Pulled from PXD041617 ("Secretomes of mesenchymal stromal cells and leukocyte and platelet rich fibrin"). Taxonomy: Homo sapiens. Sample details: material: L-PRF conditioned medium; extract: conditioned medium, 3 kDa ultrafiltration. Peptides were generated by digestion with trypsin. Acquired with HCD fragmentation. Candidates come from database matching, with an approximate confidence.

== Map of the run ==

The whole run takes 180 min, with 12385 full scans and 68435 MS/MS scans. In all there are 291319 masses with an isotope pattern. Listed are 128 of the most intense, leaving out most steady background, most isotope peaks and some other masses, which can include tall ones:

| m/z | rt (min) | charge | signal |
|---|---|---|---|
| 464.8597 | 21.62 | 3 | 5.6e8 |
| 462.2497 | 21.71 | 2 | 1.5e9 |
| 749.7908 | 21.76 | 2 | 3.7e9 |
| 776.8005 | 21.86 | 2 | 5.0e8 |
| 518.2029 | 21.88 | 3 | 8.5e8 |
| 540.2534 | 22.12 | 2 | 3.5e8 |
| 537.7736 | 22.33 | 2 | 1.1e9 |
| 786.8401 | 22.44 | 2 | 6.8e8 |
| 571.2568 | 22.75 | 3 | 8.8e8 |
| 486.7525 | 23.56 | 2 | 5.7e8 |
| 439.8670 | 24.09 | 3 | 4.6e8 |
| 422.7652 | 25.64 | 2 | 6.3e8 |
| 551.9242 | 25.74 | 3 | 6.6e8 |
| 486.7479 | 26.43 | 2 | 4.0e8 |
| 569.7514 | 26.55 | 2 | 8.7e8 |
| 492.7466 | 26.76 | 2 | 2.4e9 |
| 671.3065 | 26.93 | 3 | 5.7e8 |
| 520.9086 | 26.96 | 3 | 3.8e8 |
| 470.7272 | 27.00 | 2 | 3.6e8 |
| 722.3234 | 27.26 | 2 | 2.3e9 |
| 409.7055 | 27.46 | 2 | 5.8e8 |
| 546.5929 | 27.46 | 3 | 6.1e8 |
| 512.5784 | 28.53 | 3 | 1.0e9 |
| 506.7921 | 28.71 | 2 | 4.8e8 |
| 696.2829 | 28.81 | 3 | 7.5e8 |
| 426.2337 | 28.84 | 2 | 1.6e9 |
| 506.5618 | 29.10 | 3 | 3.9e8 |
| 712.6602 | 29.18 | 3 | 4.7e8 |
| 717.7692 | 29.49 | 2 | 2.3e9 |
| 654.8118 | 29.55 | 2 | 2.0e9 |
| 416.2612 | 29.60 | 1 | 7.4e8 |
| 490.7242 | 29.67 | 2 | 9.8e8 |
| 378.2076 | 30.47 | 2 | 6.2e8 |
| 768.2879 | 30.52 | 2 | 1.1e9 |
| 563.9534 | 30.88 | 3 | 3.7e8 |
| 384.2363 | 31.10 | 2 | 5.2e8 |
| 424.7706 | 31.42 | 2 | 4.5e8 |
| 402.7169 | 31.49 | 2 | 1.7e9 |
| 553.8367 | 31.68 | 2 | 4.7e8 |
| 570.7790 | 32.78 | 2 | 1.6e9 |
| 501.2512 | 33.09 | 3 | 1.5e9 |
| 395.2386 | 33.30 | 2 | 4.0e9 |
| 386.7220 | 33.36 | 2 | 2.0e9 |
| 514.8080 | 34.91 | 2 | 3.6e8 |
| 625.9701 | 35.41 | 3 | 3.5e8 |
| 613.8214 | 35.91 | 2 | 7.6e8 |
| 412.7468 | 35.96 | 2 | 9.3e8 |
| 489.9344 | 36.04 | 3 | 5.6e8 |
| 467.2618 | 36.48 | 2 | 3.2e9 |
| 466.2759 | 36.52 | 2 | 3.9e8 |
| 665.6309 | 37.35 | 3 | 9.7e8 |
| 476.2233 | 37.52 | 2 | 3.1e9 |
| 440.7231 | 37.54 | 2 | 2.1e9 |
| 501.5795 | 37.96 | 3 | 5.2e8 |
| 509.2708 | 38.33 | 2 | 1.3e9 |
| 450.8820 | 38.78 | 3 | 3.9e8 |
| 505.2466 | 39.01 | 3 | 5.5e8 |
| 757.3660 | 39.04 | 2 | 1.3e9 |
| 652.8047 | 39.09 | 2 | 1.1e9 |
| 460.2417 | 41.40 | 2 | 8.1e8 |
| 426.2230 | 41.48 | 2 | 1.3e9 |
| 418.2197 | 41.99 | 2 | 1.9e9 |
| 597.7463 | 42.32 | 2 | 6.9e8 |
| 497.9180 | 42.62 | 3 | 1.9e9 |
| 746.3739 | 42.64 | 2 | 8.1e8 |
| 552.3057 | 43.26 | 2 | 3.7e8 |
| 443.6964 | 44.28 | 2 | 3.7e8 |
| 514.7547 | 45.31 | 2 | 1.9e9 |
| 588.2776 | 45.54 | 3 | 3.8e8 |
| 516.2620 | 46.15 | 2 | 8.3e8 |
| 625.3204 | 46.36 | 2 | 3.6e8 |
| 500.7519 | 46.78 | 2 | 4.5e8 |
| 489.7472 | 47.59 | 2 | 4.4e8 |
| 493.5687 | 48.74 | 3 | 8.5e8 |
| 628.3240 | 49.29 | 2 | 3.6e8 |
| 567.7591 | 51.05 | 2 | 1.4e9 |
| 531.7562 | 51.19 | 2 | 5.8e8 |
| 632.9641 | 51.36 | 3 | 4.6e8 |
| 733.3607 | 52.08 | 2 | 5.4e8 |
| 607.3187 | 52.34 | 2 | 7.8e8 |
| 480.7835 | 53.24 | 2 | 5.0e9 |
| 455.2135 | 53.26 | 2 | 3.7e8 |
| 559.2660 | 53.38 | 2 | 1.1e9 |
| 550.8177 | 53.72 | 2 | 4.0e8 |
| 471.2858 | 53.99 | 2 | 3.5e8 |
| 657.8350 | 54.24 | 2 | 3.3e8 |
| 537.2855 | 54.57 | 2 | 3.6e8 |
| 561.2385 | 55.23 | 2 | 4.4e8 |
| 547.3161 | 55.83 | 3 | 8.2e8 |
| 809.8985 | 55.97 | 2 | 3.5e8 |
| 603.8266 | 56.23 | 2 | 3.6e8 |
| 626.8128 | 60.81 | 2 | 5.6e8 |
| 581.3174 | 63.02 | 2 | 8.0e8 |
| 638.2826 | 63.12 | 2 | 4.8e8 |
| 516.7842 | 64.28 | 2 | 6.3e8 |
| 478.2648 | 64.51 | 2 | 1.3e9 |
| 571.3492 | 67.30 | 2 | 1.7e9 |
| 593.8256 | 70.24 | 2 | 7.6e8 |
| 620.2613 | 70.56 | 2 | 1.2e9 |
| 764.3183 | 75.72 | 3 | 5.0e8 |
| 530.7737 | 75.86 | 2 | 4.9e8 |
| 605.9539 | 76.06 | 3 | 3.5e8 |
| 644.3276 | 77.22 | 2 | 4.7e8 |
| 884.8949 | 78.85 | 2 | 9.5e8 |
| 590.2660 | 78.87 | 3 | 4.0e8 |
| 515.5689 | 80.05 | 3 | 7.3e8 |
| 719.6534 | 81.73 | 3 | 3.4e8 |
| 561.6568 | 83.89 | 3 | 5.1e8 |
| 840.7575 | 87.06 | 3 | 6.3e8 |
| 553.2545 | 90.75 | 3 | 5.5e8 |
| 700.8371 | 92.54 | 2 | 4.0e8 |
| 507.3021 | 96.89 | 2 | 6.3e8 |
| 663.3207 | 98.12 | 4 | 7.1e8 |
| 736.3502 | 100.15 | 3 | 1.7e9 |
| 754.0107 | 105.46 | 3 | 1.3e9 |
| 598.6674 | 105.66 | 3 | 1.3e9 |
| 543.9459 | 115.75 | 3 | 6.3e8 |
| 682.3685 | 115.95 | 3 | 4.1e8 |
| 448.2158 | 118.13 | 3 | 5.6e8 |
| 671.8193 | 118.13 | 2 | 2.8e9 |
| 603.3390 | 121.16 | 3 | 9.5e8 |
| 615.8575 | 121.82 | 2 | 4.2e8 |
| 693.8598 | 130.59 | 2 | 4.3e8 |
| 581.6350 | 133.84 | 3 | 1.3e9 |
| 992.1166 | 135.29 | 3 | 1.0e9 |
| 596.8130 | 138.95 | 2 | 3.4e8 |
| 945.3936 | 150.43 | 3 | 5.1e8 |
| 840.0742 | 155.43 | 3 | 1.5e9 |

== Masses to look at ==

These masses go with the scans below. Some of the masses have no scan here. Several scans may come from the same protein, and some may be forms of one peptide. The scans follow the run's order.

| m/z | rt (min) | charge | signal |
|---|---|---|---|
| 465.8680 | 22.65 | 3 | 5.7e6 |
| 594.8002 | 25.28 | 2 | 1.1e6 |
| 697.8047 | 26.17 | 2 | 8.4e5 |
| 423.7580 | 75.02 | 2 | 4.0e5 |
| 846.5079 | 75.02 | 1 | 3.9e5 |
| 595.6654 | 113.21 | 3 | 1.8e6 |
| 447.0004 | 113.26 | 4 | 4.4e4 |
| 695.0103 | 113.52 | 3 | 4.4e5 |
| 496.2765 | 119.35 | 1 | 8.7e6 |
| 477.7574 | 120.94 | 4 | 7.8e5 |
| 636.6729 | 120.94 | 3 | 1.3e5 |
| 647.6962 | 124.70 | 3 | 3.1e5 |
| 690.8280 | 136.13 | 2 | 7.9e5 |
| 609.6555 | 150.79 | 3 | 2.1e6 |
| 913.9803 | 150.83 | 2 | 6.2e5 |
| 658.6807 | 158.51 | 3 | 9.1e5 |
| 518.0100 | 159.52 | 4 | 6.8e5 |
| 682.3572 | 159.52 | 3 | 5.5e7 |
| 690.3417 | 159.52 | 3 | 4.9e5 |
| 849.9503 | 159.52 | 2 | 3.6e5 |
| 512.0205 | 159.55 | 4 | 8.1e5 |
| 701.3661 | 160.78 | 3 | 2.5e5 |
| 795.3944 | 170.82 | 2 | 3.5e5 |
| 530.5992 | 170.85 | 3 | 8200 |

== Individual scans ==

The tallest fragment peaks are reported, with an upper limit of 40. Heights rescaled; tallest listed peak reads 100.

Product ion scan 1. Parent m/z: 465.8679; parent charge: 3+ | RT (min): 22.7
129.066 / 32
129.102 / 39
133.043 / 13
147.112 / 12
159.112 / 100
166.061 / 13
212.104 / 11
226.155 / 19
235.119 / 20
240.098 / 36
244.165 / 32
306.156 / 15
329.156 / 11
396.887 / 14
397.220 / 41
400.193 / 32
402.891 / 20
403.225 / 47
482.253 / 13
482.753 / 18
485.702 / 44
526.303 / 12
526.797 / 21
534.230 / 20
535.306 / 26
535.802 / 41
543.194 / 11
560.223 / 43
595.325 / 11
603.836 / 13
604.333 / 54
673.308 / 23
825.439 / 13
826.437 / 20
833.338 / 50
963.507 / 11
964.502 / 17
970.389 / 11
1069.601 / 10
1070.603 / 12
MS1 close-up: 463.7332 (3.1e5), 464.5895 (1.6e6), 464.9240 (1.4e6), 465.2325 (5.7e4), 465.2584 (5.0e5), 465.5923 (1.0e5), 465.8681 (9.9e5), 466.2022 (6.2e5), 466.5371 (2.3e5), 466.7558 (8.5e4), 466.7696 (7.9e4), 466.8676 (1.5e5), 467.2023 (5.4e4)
Peptide candidates:
1. EQAPHC[+57.0215]IC[+57.0215]AN[-17.0265]GR, 70%
2. another sequence or form, 30%
From: Alpha-2-macroglobulin (A2M, P01023), if the peptide is right
Labelled peaks: [(133.043, "immonium C(cam)"), (240.098, "b2-H2O+"), (306.156, "int APH"), (329.156, "y3+"), (400.193, "y4+"), (485.702, "y8++"), (543.194, "y5-NH3+"), (560.223, "y5+"), (673.308, "y6+"), (833.338, "y7+"), (970.389, "y8+")]

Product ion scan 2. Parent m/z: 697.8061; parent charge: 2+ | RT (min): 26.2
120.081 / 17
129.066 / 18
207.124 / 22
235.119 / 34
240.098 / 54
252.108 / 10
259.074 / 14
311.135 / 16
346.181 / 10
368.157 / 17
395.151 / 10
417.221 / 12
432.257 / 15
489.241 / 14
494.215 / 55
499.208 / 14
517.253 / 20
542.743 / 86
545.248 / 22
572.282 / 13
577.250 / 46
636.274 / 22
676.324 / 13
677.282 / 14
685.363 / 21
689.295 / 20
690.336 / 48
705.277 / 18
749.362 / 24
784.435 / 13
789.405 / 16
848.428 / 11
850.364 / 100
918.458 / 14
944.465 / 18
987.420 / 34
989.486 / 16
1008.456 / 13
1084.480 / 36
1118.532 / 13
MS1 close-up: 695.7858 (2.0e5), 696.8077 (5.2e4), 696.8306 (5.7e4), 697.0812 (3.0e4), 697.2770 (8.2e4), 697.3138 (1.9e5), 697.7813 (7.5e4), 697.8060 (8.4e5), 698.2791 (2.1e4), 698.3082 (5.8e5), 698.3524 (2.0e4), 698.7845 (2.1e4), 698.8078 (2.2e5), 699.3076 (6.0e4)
Peptide candidates:
1. [-18.0106]-EQAPHC[+57.0215]IC[+57.0215]ANGR, 75%
2. another sequence or form, 25%
From: Alpha-2-macroglobulin (A2M, P01023), if the peptide is right
Labelled peaks: [(207.124, "int PH-CO"), (235.119, "int PH"), (240.098, "b2+"), (311.135, "b3+"), (346.181, "y3+"), (395.151, "int PHC[+57.0215]"), (417.221, "y4+"), (494.215, "y8++"), (517.253, "a5+"), (542.743, "y9++"), (545.248, "b5+"), (577.250, "y5+"), (677.282, "a6+"), (689.295, "precursor-NH3++"), (690.336, "y6+"), (705.277, "b6+"), (850.364, "y7+"), (987.420, "y8+"), (1084.480, "y9+")]

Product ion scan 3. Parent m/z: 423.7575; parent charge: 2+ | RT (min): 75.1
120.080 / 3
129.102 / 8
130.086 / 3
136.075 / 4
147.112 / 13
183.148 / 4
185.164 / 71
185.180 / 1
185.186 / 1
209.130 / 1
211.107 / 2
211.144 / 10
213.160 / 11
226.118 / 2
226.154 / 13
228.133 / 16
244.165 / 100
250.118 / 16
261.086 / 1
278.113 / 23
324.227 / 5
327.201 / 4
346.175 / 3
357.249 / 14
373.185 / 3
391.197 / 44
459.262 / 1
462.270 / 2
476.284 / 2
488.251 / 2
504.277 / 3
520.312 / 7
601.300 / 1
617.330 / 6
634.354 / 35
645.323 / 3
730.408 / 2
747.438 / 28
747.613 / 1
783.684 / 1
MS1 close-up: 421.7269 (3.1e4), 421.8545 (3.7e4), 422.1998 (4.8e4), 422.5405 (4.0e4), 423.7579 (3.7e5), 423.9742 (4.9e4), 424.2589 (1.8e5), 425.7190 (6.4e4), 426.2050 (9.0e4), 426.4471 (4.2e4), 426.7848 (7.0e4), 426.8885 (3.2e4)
Peptide candidates:
1. VLNYLPK, 99%
From: Alpha-2-macroglobulin (A2M, P01023) (or a close relative)
Labelled peaks: [(129.102, "y1-H2O+"), (130.086, "y1-NH3+"), (136.075, "immonium Y"), (147.112, "y1+"), (183.148, "int LP-CO"), (185.164, "a2+"), (211.144, "int LP"), (213.160, "b2+"), (226.154, "y2-H2O+"), (228.133, "int LN"), (244.165, "y2+"), (250.118, "int NY-CO"), (278.113, "int NY"), (327.201, "b3+"), (357.249, "y3+"), (391.197, "int LNY"), (488.251, "int NYLP"), (504.277, "int LNYL"), (520.312, "y4+"), (617.330, "y5-NH3+"), (634.354, "y5+"), (730.408, "y6-NH3+"), (747.438, "y6+")]

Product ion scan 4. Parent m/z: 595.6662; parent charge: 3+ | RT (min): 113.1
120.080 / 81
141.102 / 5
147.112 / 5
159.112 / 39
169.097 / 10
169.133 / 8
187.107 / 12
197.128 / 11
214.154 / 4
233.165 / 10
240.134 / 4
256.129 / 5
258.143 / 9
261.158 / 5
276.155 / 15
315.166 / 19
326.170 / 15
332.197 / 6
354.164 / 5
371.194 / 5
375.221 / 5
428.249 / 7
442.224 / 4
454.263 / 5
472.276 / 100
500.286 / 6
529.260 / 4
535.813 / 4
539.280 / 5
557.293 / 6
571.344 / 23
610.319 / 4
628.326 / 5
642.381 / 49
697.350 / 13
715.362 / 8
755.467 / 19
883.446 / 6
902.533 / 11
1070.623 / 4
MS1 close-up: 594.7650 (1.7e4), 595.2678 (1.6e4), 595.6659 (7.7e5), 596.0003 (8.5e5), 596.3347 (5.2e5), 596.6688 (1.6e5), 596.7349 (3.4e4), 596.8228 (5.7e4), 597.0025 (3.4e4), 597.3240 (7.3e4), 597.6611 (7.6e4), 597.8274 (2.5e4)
Peptide candidates:
1. SVQLEASPAFLAVPVEK, 99%
From: Alpha-2-macroglobulin (A2M, P01023)
Labelled peaks: [(120.080, "immonium F"), (147.112, "y1+"), (159.112, "a2+"), (169.097, "b2-H2O+"), (169.133, "int VP-CO"), (187.107, "b2+"), (197.128, "int VP"), (233.165, "int FL-CO"), (256.129, "int ASP"), (258.143, "y2-H2O+"), (261.158, "int FL"), (276.155, "y2+"), (315.166, "b3+"), (326.170, "int PVE"), (332.197, "int AFL"), (371.194, "int QLE"), (375.221, "y3+"), (428.249, "b4+"), (454.263, "y4-H2O+"), (472.276, "y4+"), (500.286, "int PAFLA"), (535.813, "y10++"), (539.280, "b5-H2O+"), (557.293, "b5+"), (571.344, "y5+"), (610.319, "b6-H2O+"), (628.326, "b6+"), (642.381, "y6+"), (697.350, "b7-H2O+"), (715.362, "b7+"), (755.467, "y7+"), (883.446, "b9+"), (902.533, "y8+"), (1070.623, "y10+")]

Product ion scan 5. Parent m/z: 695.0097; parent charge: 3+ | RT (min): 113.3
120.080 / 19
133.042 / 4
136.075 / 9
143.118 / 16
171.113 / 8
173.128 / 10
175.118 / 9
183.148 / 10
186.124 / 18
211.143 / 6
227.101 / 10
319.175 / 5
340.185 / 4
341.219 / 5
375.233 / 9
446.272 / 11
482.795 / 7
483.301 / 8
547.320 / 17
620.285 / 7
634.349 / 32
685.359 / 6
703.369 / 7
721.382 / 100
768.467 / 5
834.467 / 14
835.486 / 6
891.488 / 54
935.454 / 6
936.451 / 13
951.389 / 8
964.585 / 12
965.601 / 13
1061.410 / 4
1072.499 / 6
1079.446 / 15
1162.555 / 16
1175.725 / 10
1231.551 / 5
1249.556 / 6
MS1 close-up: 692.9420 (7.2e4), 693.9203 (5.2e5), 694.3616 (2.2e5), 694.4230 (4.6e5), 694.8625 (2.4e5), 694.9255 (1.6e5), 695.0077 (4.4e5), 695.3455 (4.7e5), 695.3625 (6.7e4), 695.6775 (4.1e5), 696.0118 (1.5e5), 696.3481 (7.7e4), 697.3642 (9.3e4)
Peptide candidates:
1. AGAFC[+57.0215]LSEDAGLGISSTASLR, 99%
From: Alpha-2-macroglobulin (A2M, P01023) (or a close relative)
Labelled peaks: [(120.080, "immonium F"), (133.042, "immonium C(cam)"), (143.118, "int GL-CO"), (171.113, "int GL"), (175.118, "y1+"), (341.219, "int GLGI"), (375.233, "y3+"), (446.272, "y4+"), (547.320, "y5+"), (620.285, "b6+"), (634.349, "y6+"), (703.369, "y7-H2O+"), (721.382, "y7+"), (834.467, "y8+"), (891.488, "y9+"), (951.389, "b9+"), (1079.446, "b11+"), (1231.551, "b13-H2O+"), (1249.556, "b13+")]

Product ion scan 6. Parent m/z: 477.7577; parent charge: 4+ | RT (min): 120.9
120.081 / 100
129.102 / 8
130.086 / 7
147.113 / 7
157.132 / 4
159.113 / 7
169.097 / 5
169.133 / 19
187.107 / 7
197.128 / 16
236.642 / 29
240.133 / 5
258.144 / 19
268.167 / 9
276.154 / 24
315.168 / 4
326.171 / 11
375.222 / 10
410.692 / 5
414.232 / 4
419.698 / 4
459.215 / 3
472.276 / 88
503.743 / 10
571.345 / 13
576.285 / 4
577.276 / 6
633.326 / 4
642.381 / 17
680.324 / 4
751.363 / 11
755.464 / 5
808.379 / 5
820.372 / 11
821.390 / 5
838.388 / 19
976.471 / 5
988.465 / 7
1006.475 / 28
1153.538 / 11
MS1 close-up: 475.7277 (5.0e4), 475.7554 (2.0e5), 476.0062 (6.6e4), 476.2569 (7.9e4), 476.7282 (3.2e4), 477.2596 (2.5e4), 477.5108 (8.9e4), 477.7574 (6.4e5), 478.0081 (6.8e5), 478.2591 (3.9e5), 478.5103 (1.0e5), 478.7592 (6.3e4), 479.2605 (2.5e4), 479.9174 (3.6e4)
Relative to scan 4, this peptide measures about 123.02 Da heavier. Recurring here: scan 4's y1+, y2+, y3+, y4+, y5+, y6+ and y7+. Shifted by that mass: that scan's b5+ to 680.324 (b6+ here), b6+ to 751.363 (b7+ here), b7+ to 838.388 (b8+ here), b9+ to 1006.475 (b10+ here).
Peptide candidates:
1. VSVQLEASPAFLAVPVEK with an aluminium ion in place of three protons (+23.958 Da); the site is not settled, 90%
From: Alpha-2-macroglobulin (A2M, P01023)
Labelled peaks: [(120.081, "immonium F"), (129.102, "y1-H2O+"), (130.086, "y1-NH3+"), (147.113, "y1+"), (159.113, "a2+"), (169.097, "b2-H2O+"), (169.133, "int VP-CO"), (187.107, "b2+"), (197.128, "int VP"), (236.642, "y4++"), (258.144, "y2-H2O+"), (268.167, "b3-H2O+"), (276.154, "y2+"), (315.168, "int SVQ"), (326.171, "int PVE"), (375.222, "y3+"), (414.232, "b4+"), (472.276, "y4+"), (571.345, "y5+"), (642.381, "y6+"), (680.324, "b6+"), (751.363, "b7+"), (755.464, "y7+"), (820.372, "b8-H2O+"), (838.388, "b8+"), (988.465, "b10-H2O+"), (1006.475, "b10+"), (1153.538, "b11+")]

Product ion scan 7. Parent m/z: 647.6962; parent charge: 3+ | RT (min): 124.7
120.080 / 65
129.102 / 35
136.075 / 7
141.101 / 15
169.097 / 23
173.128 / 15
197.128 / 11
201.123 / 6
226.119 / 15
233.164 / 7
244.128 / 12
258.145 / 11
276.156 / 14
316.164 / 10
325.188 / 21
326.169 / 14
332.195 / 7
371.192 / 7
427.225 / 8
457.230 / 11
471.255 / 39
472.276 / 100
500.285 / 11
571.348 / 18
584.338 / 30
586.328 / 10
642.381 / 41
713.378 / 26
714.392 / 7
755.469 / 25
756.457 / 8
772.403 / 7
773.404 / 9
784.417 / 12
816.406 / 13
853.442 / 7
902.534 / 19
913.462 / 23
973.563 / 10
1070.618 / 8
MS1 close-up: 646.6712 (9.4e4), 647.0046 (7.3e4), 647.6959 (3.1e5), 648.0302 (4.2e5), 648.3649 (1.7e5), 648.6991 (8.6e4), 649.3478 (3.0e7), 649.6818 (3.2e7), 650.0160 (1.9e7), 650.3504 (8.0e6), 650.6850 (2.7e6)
Compared with scan 6, this peptide measures about 33.07 Da heavier. Recurring here: scan 6's y2+, y4+, y5+, y6+ and y7+. Shifted by that mass: scan 6's b6+ to 713.378, b7+ to 784.417.
Peptide candidates:
1. [+57.0215]-VSVQLEASPAFLAVPVEK, 75%
2. another sequence or form, 25%
From: Alpha-2-macroglobulin (A2M, P01023), if the peptide is right
Labelled peaks: [(120.080, "immonium F"), (129.102, "a1+"), (141.101, "int PA-CO"), (169.097, "int PA"), (197.128, "int VP"), (226.119, "b2-H2O+"), (244.128, "b2+"), (258.145, "y2-H2O+"), (276.156, "y2+"), (316.164, "int PAF"), (325.188, "b3-H2O+"), (326.169, "int PVE"), (332.195, "int AFL"), (371.192, "int QLE"), (471.255, "b4+"), (472.276, "y4+"), (500.285, "int PAFLA"), (571.348, "y5+"), (584.338, "b5+"), (642.381, "y6+"), (713.378, "b6+"), (755.469, "y7+"), (784.417, "b7+"), (853.442, "b8-H2O+"), (902.534, "y8+"), (973.563, "y9+"), (1070.618, "y10+")]

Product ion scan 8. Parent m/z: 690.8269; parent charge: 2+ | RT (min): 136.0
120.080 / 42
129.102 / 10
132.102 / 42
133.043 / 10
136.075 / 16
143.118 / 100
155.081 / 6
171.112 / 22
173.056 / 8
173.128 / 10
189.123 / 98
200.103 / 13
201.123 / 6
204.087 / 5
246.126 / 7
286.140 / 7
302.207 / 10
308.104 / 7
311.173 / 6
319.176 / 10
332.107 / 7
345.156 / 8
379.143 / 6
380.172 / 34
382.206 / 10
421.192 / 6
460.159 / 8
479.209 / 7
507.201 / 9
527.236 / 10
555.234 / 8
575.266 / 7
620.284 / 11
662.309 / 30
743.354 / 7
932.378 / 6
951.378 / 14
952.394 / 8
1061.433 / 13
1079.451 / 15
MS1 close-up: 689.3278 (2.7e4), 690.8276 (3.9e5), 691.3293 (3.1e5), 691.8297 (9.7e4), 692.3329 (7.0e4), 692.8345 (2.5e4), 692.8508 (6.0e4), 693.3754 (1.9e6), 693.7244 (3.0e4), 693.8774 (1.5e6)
Relative to scan 5, the neutral mass is about 702.37 Da lighter. The peaks in common include that scan's b6+, b9+ and b11+. Shifted by that mass: that scan's y8+ to 132.102 (y1+ here), y9+ to 189.123 (y2+ here).
Peptide candidates:
1. AGAFC[+57.0215]LSEDAGLGI, 99%
From: Alpha-2-macroglobulin (A2M, P01023) (or a close relative)
Labelled peaks: [(120.080, "immonium F"), (132.102, "y1+"), (133.043, "immonium C(cam)"), (171.112, "y2-H2O+"), (173.128, "int LS-CO"), (189.123, "y2+"), (200.103, "b3+"), (201.123, "int LS"), (302.207, "y3+"), (308.104, "int FC[+57.0215]"), (332.107, "int SED"), (379.143, "int AFC[+57.0215]"), (421.192, "int FC[+57.0215]L"), (479.209, "a5+"), (507.201, "b5+"), (620.284, "b6+"), (743.354, "y8-H2O+"), (951.378, "b9+"), (1061.433, "b11-H2O+"), (1079.451, "b11+")]

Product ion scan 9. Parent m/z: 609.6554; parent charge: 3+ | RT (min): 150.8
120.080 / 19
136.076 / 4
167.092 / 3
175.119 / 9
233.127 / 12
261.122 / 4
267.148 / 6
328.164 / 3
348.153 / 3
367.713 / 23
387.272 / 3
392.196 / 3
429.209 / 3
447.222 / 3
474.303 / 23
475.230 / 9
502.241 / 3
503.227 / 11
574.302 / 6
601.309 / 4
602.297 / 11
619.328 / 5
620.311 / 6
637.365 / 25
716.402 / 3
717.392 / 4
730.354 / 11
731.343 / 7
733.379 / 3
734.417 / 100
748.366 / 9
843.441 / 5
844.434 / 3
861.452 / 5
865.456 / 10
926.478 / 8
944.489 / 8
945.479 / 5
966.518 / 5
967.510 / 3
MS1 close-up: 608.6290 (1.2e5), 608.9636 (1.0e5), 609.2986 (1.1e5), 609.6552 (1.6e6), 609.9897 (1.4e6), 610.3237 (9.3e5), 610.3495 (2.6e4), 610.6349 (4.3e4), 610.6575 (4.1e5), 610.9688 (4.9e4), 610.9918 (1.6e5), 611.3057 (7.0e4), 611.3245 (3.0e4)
Peptide candidates:
1. QPFFVELTMPYSVIR, 99%
From: Alpha-2-macroglobulin (A2M, P01023) (or a close relative)
Labelled peaks: [(120.080, "immonium F"), (136.076, "immonium Y"), (175.119, "y1+"), (233.127, "int PY-CO"), (261.122, "int PY"), (348.153, "int PYS"), (367.713, "y6++"), (387.272, "y3+"), (392.196, "int PFF"), (447.222, "int PYSV"), (474.303, "y4+"), (502.241, "b4-H2O+"), (503.227, "b4-NH3+"), (601.309, "b5-H2O+"), (602.297, "b5-NH3+"), (619.328, "b5+"), (620.311, "int PFFVE"), (637.365, "y5+"), (716.402, "y6-H2O+"), (717.392, "y6-NH3+"), (730.354, "b6-H2O+"), (731.343, "b6-NH3+"), (734.417, "y6+"), (748.366, "b6+"), (843.441, "b7-H2O+"), (844.434, "b7-NH3+"), (861.452, "b7+"), (865.456, "y7+"), (944.489, "b8-H2O+"), (945.479, "b8-NH3+"), (966.518, "y8+")]

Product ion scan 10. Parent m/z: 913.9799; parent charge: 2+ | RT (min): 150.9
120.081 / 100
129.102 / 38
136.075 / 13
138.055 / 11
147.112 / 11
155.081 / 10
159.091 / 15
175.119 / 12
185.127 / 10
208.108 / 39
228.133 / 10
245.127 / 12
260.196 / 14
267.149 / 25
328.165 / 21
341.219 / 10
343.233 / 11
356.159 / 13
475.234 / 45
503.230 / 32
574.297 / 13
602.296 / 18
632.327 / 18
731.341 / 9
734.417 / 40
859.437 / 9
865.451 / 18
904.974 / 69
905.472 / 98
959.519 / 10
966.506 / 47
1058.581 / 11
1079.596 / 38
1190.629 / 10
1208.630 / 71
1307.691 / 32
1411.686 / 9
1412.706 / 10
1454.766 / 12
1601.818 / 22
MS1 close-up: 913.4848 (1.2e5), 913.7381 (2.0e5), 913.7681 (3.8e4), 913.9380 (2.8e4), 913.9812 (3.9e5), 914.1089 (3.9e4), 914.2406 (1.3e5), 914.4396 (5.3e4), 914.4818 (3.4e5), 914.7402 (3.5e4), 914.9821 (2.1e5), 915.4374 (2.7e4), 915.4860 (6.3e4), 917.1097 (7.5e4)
Same neutral mass as scan 9, in a different charge state and at about the same time. Shared peaks include scan 9's y1+, y6+, y7+ and y8+.
Peptide candidates:
1. QPFFVELTMPYSVIR, 99%
From: Alpha-2-macroglobulin (A2M, P01023) (or a close relative)
Labelled peaks: [(120.081, "immonium F"), (136.075, "immonium Y"), (175.119, "y1+"), (208.108, "b2-H2O+"), (245.127, "int PF"), (356.159, "b3-NH3+"), (503.230, "b4-NH3+"), (602.296, "b5-NH3+"), (731.341, "b6-NH3+"), (734.417, "y6+"), (865.451, "y7+"), (904.974, "precursor-H2O++"), (905.472, "precursor-NH3++"), (966.506, "y8+"), (1079.596, "y9+"), (1190.629, "y10-H2O+"), (1208.630, "y10+"), (1307.691, "y11+"), (1454.766, "y12+"), (1601.818, "y13+")]

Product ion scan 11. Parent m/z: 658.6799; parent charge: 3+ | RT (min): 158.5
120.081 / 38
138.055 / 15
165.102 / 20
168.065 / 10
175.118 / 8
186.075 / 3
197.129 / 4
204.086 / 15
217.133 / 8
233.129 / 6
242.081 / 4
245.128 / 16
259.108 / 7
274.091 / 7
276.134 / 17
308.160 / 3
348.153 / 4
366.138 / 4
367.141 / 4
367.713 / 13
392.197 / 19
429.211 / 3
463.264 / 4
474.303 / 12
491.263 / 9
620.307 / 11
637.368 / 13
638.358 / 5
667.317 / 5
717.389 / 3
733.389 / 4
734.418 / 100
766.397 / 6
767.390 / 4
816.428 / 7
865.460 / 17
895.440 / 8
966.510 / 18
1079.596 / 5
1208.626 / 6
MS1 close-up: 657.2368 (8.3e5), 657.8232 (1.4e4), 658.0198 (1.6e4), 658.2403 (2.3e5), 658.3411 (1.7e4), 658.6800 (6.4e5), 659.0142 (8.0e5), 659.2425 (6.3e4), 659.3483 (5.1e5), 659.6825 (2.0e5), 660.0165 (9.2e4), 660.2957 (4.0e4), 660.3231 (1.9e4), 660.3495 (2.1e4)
Against scan 10, this peptide measures about 147.07 Da heavier. The peaks in common include that scan's y1+, y6+, y7+, y8+, y9+ and y10+.
Peptide candidates:
1. FQPFFVELTMPYSVIR, 99%
From: Alpha-2-macroglobulin (A2M, P01023) (or a close relative)
Labelled peaks: [(120.081, "immonium F"), (175.118, "y1+"), (217.133, "int PF-CO"), (245.128, "int PF"), (259.108, "b2-NH3+"), (276.134, "b2+"), (348.153, "int PYS"), (367.713, "y6++"), (392.197, "int PFF"), (474.303, "y4+"), (491.263, "int PFFV"), (620.307, "int PFFVE"), (637.368, "y5+"), (667.317, "b5+"), (717.389, "y6-NH3+"), (733.389, "int PFFVEL"), (734.418, "y6+"), (766.397, "b6+"), (865.460, "y7+"), (895.440, "b7+"), (966.510, "y8+"), (1079.596, "y9+"), (1208.626, "y10+")]

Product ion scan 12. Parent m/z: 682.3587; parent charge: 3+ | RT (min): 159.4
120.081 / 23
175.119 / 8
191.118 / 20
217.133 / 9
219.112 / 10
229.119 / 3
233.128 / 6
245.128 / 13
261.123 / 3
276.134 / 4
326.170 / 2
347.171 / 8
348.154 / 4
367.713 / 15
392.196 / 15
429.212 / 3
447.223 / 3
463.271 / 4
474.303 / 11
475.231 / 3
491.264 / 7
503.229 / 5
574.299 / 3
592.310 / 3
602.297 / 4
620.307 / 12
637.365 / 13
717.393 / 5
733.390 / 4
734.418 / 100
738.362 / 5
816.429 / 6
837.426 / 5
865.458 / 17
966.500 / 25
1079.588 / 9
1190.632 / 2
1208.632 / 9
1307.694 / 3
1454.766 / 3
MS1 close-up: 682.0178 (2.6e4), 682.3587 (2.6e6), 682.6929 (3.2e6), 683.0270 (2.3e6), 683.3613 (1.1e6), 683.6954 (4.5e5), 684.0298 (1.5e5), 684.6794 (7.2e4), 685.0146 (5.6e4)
Relative to scan 11, the neutral mass is about 71.04 Da heavier. The peaks in common include that scan's y4+, y5+, y6+, y6++, y7+, y8+, y9+ and y10+. Moved by the same mass: that scan's b2+ to 347.171 (b3+ here), b5+ to 738.362 (b6+ here), b6+ to 837.426 (b7+ here).
Peptide candidates:
1. AFQPFFVELTMPYSVIR, 99%
From: Alpha-2-macroglobulin (A2M, P01023) (or a close relative)
Labelled peaks: [(120.081, "immonium F"), (175.119, "y1+"), (191.118, "a2+"), (217.133, "int PF-CO"), (219.112, "b2+"), (229.119, "int VE"), (233.128, "int PY-CO"), (245.128, "int PF"), (261.123, "int PY"), (276.134, "int FQ"), (347.171, "b3+"), (348.154, "int PYS"), (367.713, "y6++"), (392.196, "int PFF"), (447.223, "int PYSV"), (474.303, "y4+"), (491.264, "int PFFV"), (620.307, "int PFFVE"), (637.365, "y5+"), (717.393, "y6-NH3+"), (733.390, "int PFFVEL"), (734.418, "y6+"), (738.362, "b6+"), (837.426, "b7+"), (865.458, "y7+"), (966.500, "y8+"), (1079.588, "y9+"), (1208.632, "y10+"), (1307.694, "y11+"), (1454.766, "y12+")]

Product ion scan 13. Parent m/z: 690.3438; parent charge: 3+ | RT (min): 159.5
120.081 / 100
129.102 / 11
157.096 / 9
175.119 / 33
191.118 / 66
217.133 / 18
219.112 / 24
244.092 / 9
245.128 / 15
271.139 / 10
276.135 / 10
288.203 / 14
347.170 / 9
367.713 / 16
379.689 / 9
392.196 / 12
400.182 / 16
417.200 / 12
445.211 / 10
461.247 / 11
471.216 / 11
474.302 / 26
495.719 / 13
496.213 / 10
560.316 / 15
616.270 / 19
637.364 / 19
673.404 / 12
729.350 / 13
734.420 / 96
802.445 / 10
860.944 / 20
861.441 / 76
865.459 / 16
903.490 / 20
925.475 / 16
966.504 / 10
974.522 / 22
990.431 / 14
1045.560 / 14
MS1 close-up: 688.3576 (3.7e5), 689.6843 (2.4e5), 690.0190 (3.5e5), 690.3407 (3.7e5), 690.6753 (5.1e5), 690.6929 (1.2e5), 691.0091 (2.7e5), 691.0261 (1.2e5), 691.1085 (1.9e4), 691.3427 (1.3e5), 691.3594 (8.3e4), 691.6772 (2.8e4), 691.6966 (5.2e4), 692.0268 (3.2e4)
Relative to scan 12, this peptide measures about 23.96 Da heavier. The peaks in common include that scan's b3+, y1+, y4+, y5+, y6+, y6++, y7+ and y8+.
Peptide candidates:
1. AFQPFFVELTMPYSVIR, carrying an aluminium ion in place of three protons (+23.958 Da) at an undetermined site, 90%
From: Alpha-2-macroglobulin (A2M, P01023) (or a close relative)
Labelled peaks: [(120.081, "immonium F"), (175.119, "y1+"), (191.118, "a2+"), (217.133, "int PF-CO"), (219.112, "b2+"), (245.128, "int PF"), (276.135, "int FQ"), (288.203, "y2+"), (347.170, "b3+"), (367.713, "y6++"), (392.196, "int PFF"), (474.302, "y4+"), (637.364, "y5+"), (734.420, "y6+"), (865.459, "y7+"), (966.504, "y8+"), (990.431, "b8+")]

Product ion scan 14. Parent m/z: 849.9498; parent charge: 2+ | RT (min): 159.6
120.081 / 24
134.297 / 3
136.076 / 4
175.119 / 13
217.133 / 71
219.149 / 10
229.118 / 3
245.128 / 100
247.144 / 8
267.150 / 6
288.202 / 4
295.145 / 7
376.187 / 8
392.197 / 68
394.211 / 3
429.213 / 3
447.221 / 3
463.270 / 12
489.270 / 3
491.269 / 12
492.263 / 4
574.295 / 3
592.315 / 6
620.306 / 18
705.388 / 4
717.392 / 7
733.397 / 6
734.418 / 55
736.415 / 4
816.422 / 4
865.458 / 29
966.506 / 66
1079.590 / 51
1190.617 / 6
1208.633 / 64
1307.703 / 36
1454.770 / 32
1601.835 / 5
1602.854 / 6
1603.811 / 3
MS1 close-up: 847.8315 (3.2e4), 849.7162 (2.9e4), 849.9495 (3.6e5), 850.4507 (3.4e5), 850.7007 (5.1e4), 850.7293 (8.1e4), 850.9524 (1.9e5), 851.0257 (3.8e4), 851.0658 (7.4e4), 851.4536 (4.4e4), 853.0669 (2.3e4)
Relative to scan 9, the neutral mass is about 128.06 Da lighter. Recurring here: scan 9's y1+, y6+, y7+ and y8+. Moved by the same mass: scan 9's b5+ to 491.269 (b4+ here), b6+ to 620.306 (b5+ here), b7+ to 733.397 (b6+ here).
Peptide candidates:
1. PFFVELTMPYSVIR, 99%
From: Alpha-2-macroglobulin (A2M, P01023) (or a close relative)
Labelled peaks: [(120.081, "immonium F"), (136.076, "immonium Y"), (175.119, "y1+"), (217.133, "a2+"), (219.149, "int FV-CO"), (229.118, "int VE"), (245.128, "b2+"), (247.144, "int FV"), (267.150, "int FF-CO"), (288.202, "y2+"), (295.145, "int FF"), (376.187, "int FVE"), (392.197, "b3+"), (394.211, "int FFV"), (447.221, "int PYSV"), (463.270, "a4+"), (489.270, "int FVEL"), (491.269, "b4+"), (592.315, "a5+"), (620.306, "b5+"), (717.392, "y6-NH3+"), (733.397, "b6+"), (734.418, "y6+"), (816.422, "b7-H2O+"), (865.458, "y7+"), (966.506, "y8+"), (1079.590, "y9+"), (1190.617, "y10-H2O+"), (1208.633, "y10+"), (1307.703, "y11+"), (1454.770, "y12+"), (1601.835, "y13+")]

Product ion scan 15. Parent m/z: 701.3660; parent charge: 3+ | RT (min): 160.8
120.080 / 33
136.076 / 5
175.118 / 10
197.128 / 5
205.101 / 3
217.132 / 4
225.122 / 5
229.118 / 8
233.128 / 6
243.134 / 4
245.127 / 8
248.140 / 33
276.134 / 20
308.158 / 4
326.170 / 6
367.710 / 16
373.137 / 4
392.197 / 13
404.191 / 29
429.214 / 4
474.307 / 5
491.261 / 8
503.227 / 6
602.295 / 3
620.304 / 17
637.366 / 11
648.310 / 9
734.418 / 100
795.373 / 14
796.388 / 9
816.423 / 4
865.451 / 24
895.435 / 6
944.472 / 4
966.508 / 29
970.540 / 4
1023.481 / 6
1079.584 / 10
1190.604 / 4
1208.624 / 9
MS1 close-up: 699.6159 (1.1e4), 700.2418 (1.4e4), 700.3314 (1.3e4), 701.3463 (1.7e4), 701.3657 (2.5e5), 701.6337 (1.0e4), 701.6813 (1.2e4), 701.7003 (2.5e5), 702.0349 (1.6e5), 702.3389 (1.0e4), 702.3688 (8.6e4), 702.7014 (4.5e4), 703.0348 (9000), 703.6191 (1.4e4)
Relative to scan 12, the neutral mass is about 57.02 Da heavier. Recurring here: scan 12's y4+, y5+, y6+, y6++, y7+, y8+, y9+ and y10+. Shifted by that mass: scan 12's b2+ to 276.134, b3+ to 404.191, b6+ to 795.373.
Peptide candidates:
1. [+57.0215]-AFQPFFVELTMPYSVIR, 75%
2. another sequence or form, 25%
From: Alpha-2-macroglobulin (A2M, P01023) (or a close relative), if the peptide is right
Labelled peaks: [(120.080, "immonium F"), (136.076, "immonium Y"), (175.118, "y1+"), (217.132, "int PF-CO"), (225.122, "int EL-H2O"), (229.118, "int VE"), (243.134, "int EL"), (245.127, "int PF"), (248.140, "a2+"), (276.134, "b2+"), (367.710, "y6++"), (392.197, "int PFF"), (404.191, "b3+"), (474.307, "y4+"), (491.261, "int PFFV"), (620.304, "int PFFVE"), (637.366, "y5+"), (648.310, "b5+"), (734.418, "y6+"), (795.373, "b6+"), (865.451, "y7+"), (966.508, "y8+"), (1023.481, "b8+"), (1079.584, "y9+"), (1190.604, "y10-H2O+"), (1208.624, "y10+")]

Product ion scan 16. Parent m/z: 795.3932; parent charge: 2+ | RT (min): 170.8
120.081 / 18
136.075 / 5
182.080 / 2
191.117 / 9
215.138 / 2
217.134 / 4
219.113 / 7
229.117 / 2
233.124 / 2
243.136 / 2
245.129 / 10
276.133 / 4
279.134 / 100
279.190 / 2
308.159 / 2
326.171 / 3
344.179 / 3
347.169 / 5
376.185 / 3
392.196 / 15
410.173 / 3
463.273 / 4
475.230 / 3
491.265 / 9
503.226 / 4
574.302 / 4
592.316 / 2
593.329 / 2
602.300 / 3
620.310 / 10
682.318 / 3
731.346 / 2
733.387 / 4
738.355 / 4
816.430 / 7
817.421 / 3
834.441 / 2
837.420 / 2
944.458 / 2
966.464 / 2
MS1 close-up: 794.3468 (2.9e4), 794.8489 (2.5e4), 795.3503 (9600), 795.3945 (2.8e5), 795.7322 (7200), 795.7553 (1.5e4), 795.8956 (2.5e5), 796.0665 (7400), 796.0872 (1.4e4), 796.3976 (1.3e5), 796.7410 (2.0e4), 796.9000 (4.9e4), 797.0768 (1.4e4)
Against scan 12, this peptide measures about 455.28 Da lighter. The peaks in common include that scan's b2+, b3+, b6+ and b7+. Moved by the same mass: scan 12's y5+ to 182.080 (y1+ here), y6+ to 279.134 (y2+ here), y7+ to 410.173 (y3+ here).
Peptide candidates:
1. AFQPFFVELTMPY, 99%
From: Alpha-2-macroglobulin (A2M, P01023) (or a close relative)
Labelled peaks: [(120.081, "immonium F"), (136.075, "immonium Y"), (182.080, "y1+"), (191.117, "a2+"), (215.138, "int LT"), (217.134, "int PF-CO"), (219.113, "b2+"), (229.117, "int VE"), (245.129, "int PF"), (276.133, "int FQ"), (279.134, "y2+"), (326.171, "int ELT-H2O"), (344.179, "int ELT"), (347.169, "b3+"), (376.185, "int FVE"), (392.196, "int PFF"), (410.173, "y3+"), (491.265, "int PFFV"), (733.387, "int PFFVEL"), (738.355, "b6+"), (837.420, "b7+"), (966.464, "b8+")]

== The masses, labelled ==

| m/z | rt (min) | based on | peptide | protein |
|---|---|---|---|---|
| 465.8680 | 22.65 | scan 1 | EQAPHC[+57.0215]IC[+57.0215]AN[-17.0265]GR (uncertain) | A2M, if the peptide is right |
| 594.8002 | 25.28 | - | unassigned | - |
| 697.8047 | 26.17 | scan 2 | [-18.0106]-EQAPHC[+57.0215]IC[+57.0215]ANGR (uncertain) | A2M, if the peptide is right |
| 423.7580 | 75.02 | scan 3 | VLNYLPK | A2M (or a close relative) |
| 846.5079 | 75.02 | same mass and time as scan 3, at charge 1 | VLNYLPK | A2M (or a close relative) |
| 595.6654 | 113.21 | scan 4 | SVQLEASPAFLAVPVEK | A2M |
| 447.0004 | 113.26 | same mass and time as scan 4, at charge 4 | SVQLEASPAFLAVPVEK | A2M |
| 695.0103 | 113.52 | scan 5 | AGAFC[+57.0215]LSEDAGLGISSTASLR | A2M (or a close relative) |
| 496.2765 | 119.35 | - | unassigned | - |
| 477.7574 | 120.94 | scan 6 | VSVQLEASPAFLAVPVEK plus an aluminium ion in place of three protons (+23.958 Da), site not determined | A2M |
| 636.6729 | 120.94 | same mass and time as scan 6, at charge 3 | VSVQLEASPAFLAVPVEK, carrying an aluminium ion in place of three protons (+23.958 Da) at an undetermined site | A2M |
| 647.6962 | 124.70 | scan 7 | [+57.0215]-VSVQLEASPAFLAVPVEK (uncertain) | A2M, if the peptide is right |
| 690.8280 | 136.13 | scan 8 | AGAFC[+57.0215]LSEDAGLGI | A2M (or a close relative) |
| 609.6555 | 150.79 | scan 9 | QPFFVELTMPYSVIR | A2M (or a close relative) |
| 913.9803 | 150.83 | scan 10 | QPFFVELTMPYSVIR | A2M (or a close relative) |
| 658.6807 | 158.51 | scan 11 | FQPFFVELTMPYSVIR | A2M (or a close relative) |
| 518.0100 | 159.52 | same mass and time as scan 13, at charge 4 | AFQPFFVELTMPYSVIR and an aluminium ion in place of three protons (+23.958 Da), position not fixed by the fragments | A2M (or a close relative) |
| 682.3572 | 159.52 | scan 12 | AFQPFFVELTMPYSVIR | A2M (or a close relative) |
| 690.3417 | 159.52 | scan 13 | AFQPFFVELTMPYSVIR plus an aluminium ion in place of three protons (+23.958 Da), site not determined | A2M (or a close relative) |
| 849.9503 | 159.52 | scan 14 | PFFVELTMPYSVIR | A2M (or a close relative) |
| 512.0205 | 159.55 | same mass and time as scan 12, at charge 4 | AFQPFFVELTMPYSVIR | A2M (or a close relative) |
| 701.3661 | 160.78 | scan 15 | [+57.0215]-AFQPFFVELTMPYSVIR (uncertain) | A2M (or a close relative), if the peptide is right |
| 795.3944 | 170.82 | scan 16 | AFQPFFVELTMPY | A2M (or a close relative) |
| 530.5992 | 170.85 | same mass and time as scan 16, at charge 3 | AFQPFFVELTMPY | A2M (or a close relative) |

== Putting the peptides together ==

- Scans 3, 4, 5, 6, 8, 9, 10, 11, 12, 13, 14 and 16: 10 peptides of Alpha-2-macroglobulin (A2M, P01023). These scans cover residues 767-804, 814-820 and 824-841 of its 1474 residues. 8 of the peptides could also come from a close relative. Scans 1, 2, 7 and 15 may belong here too.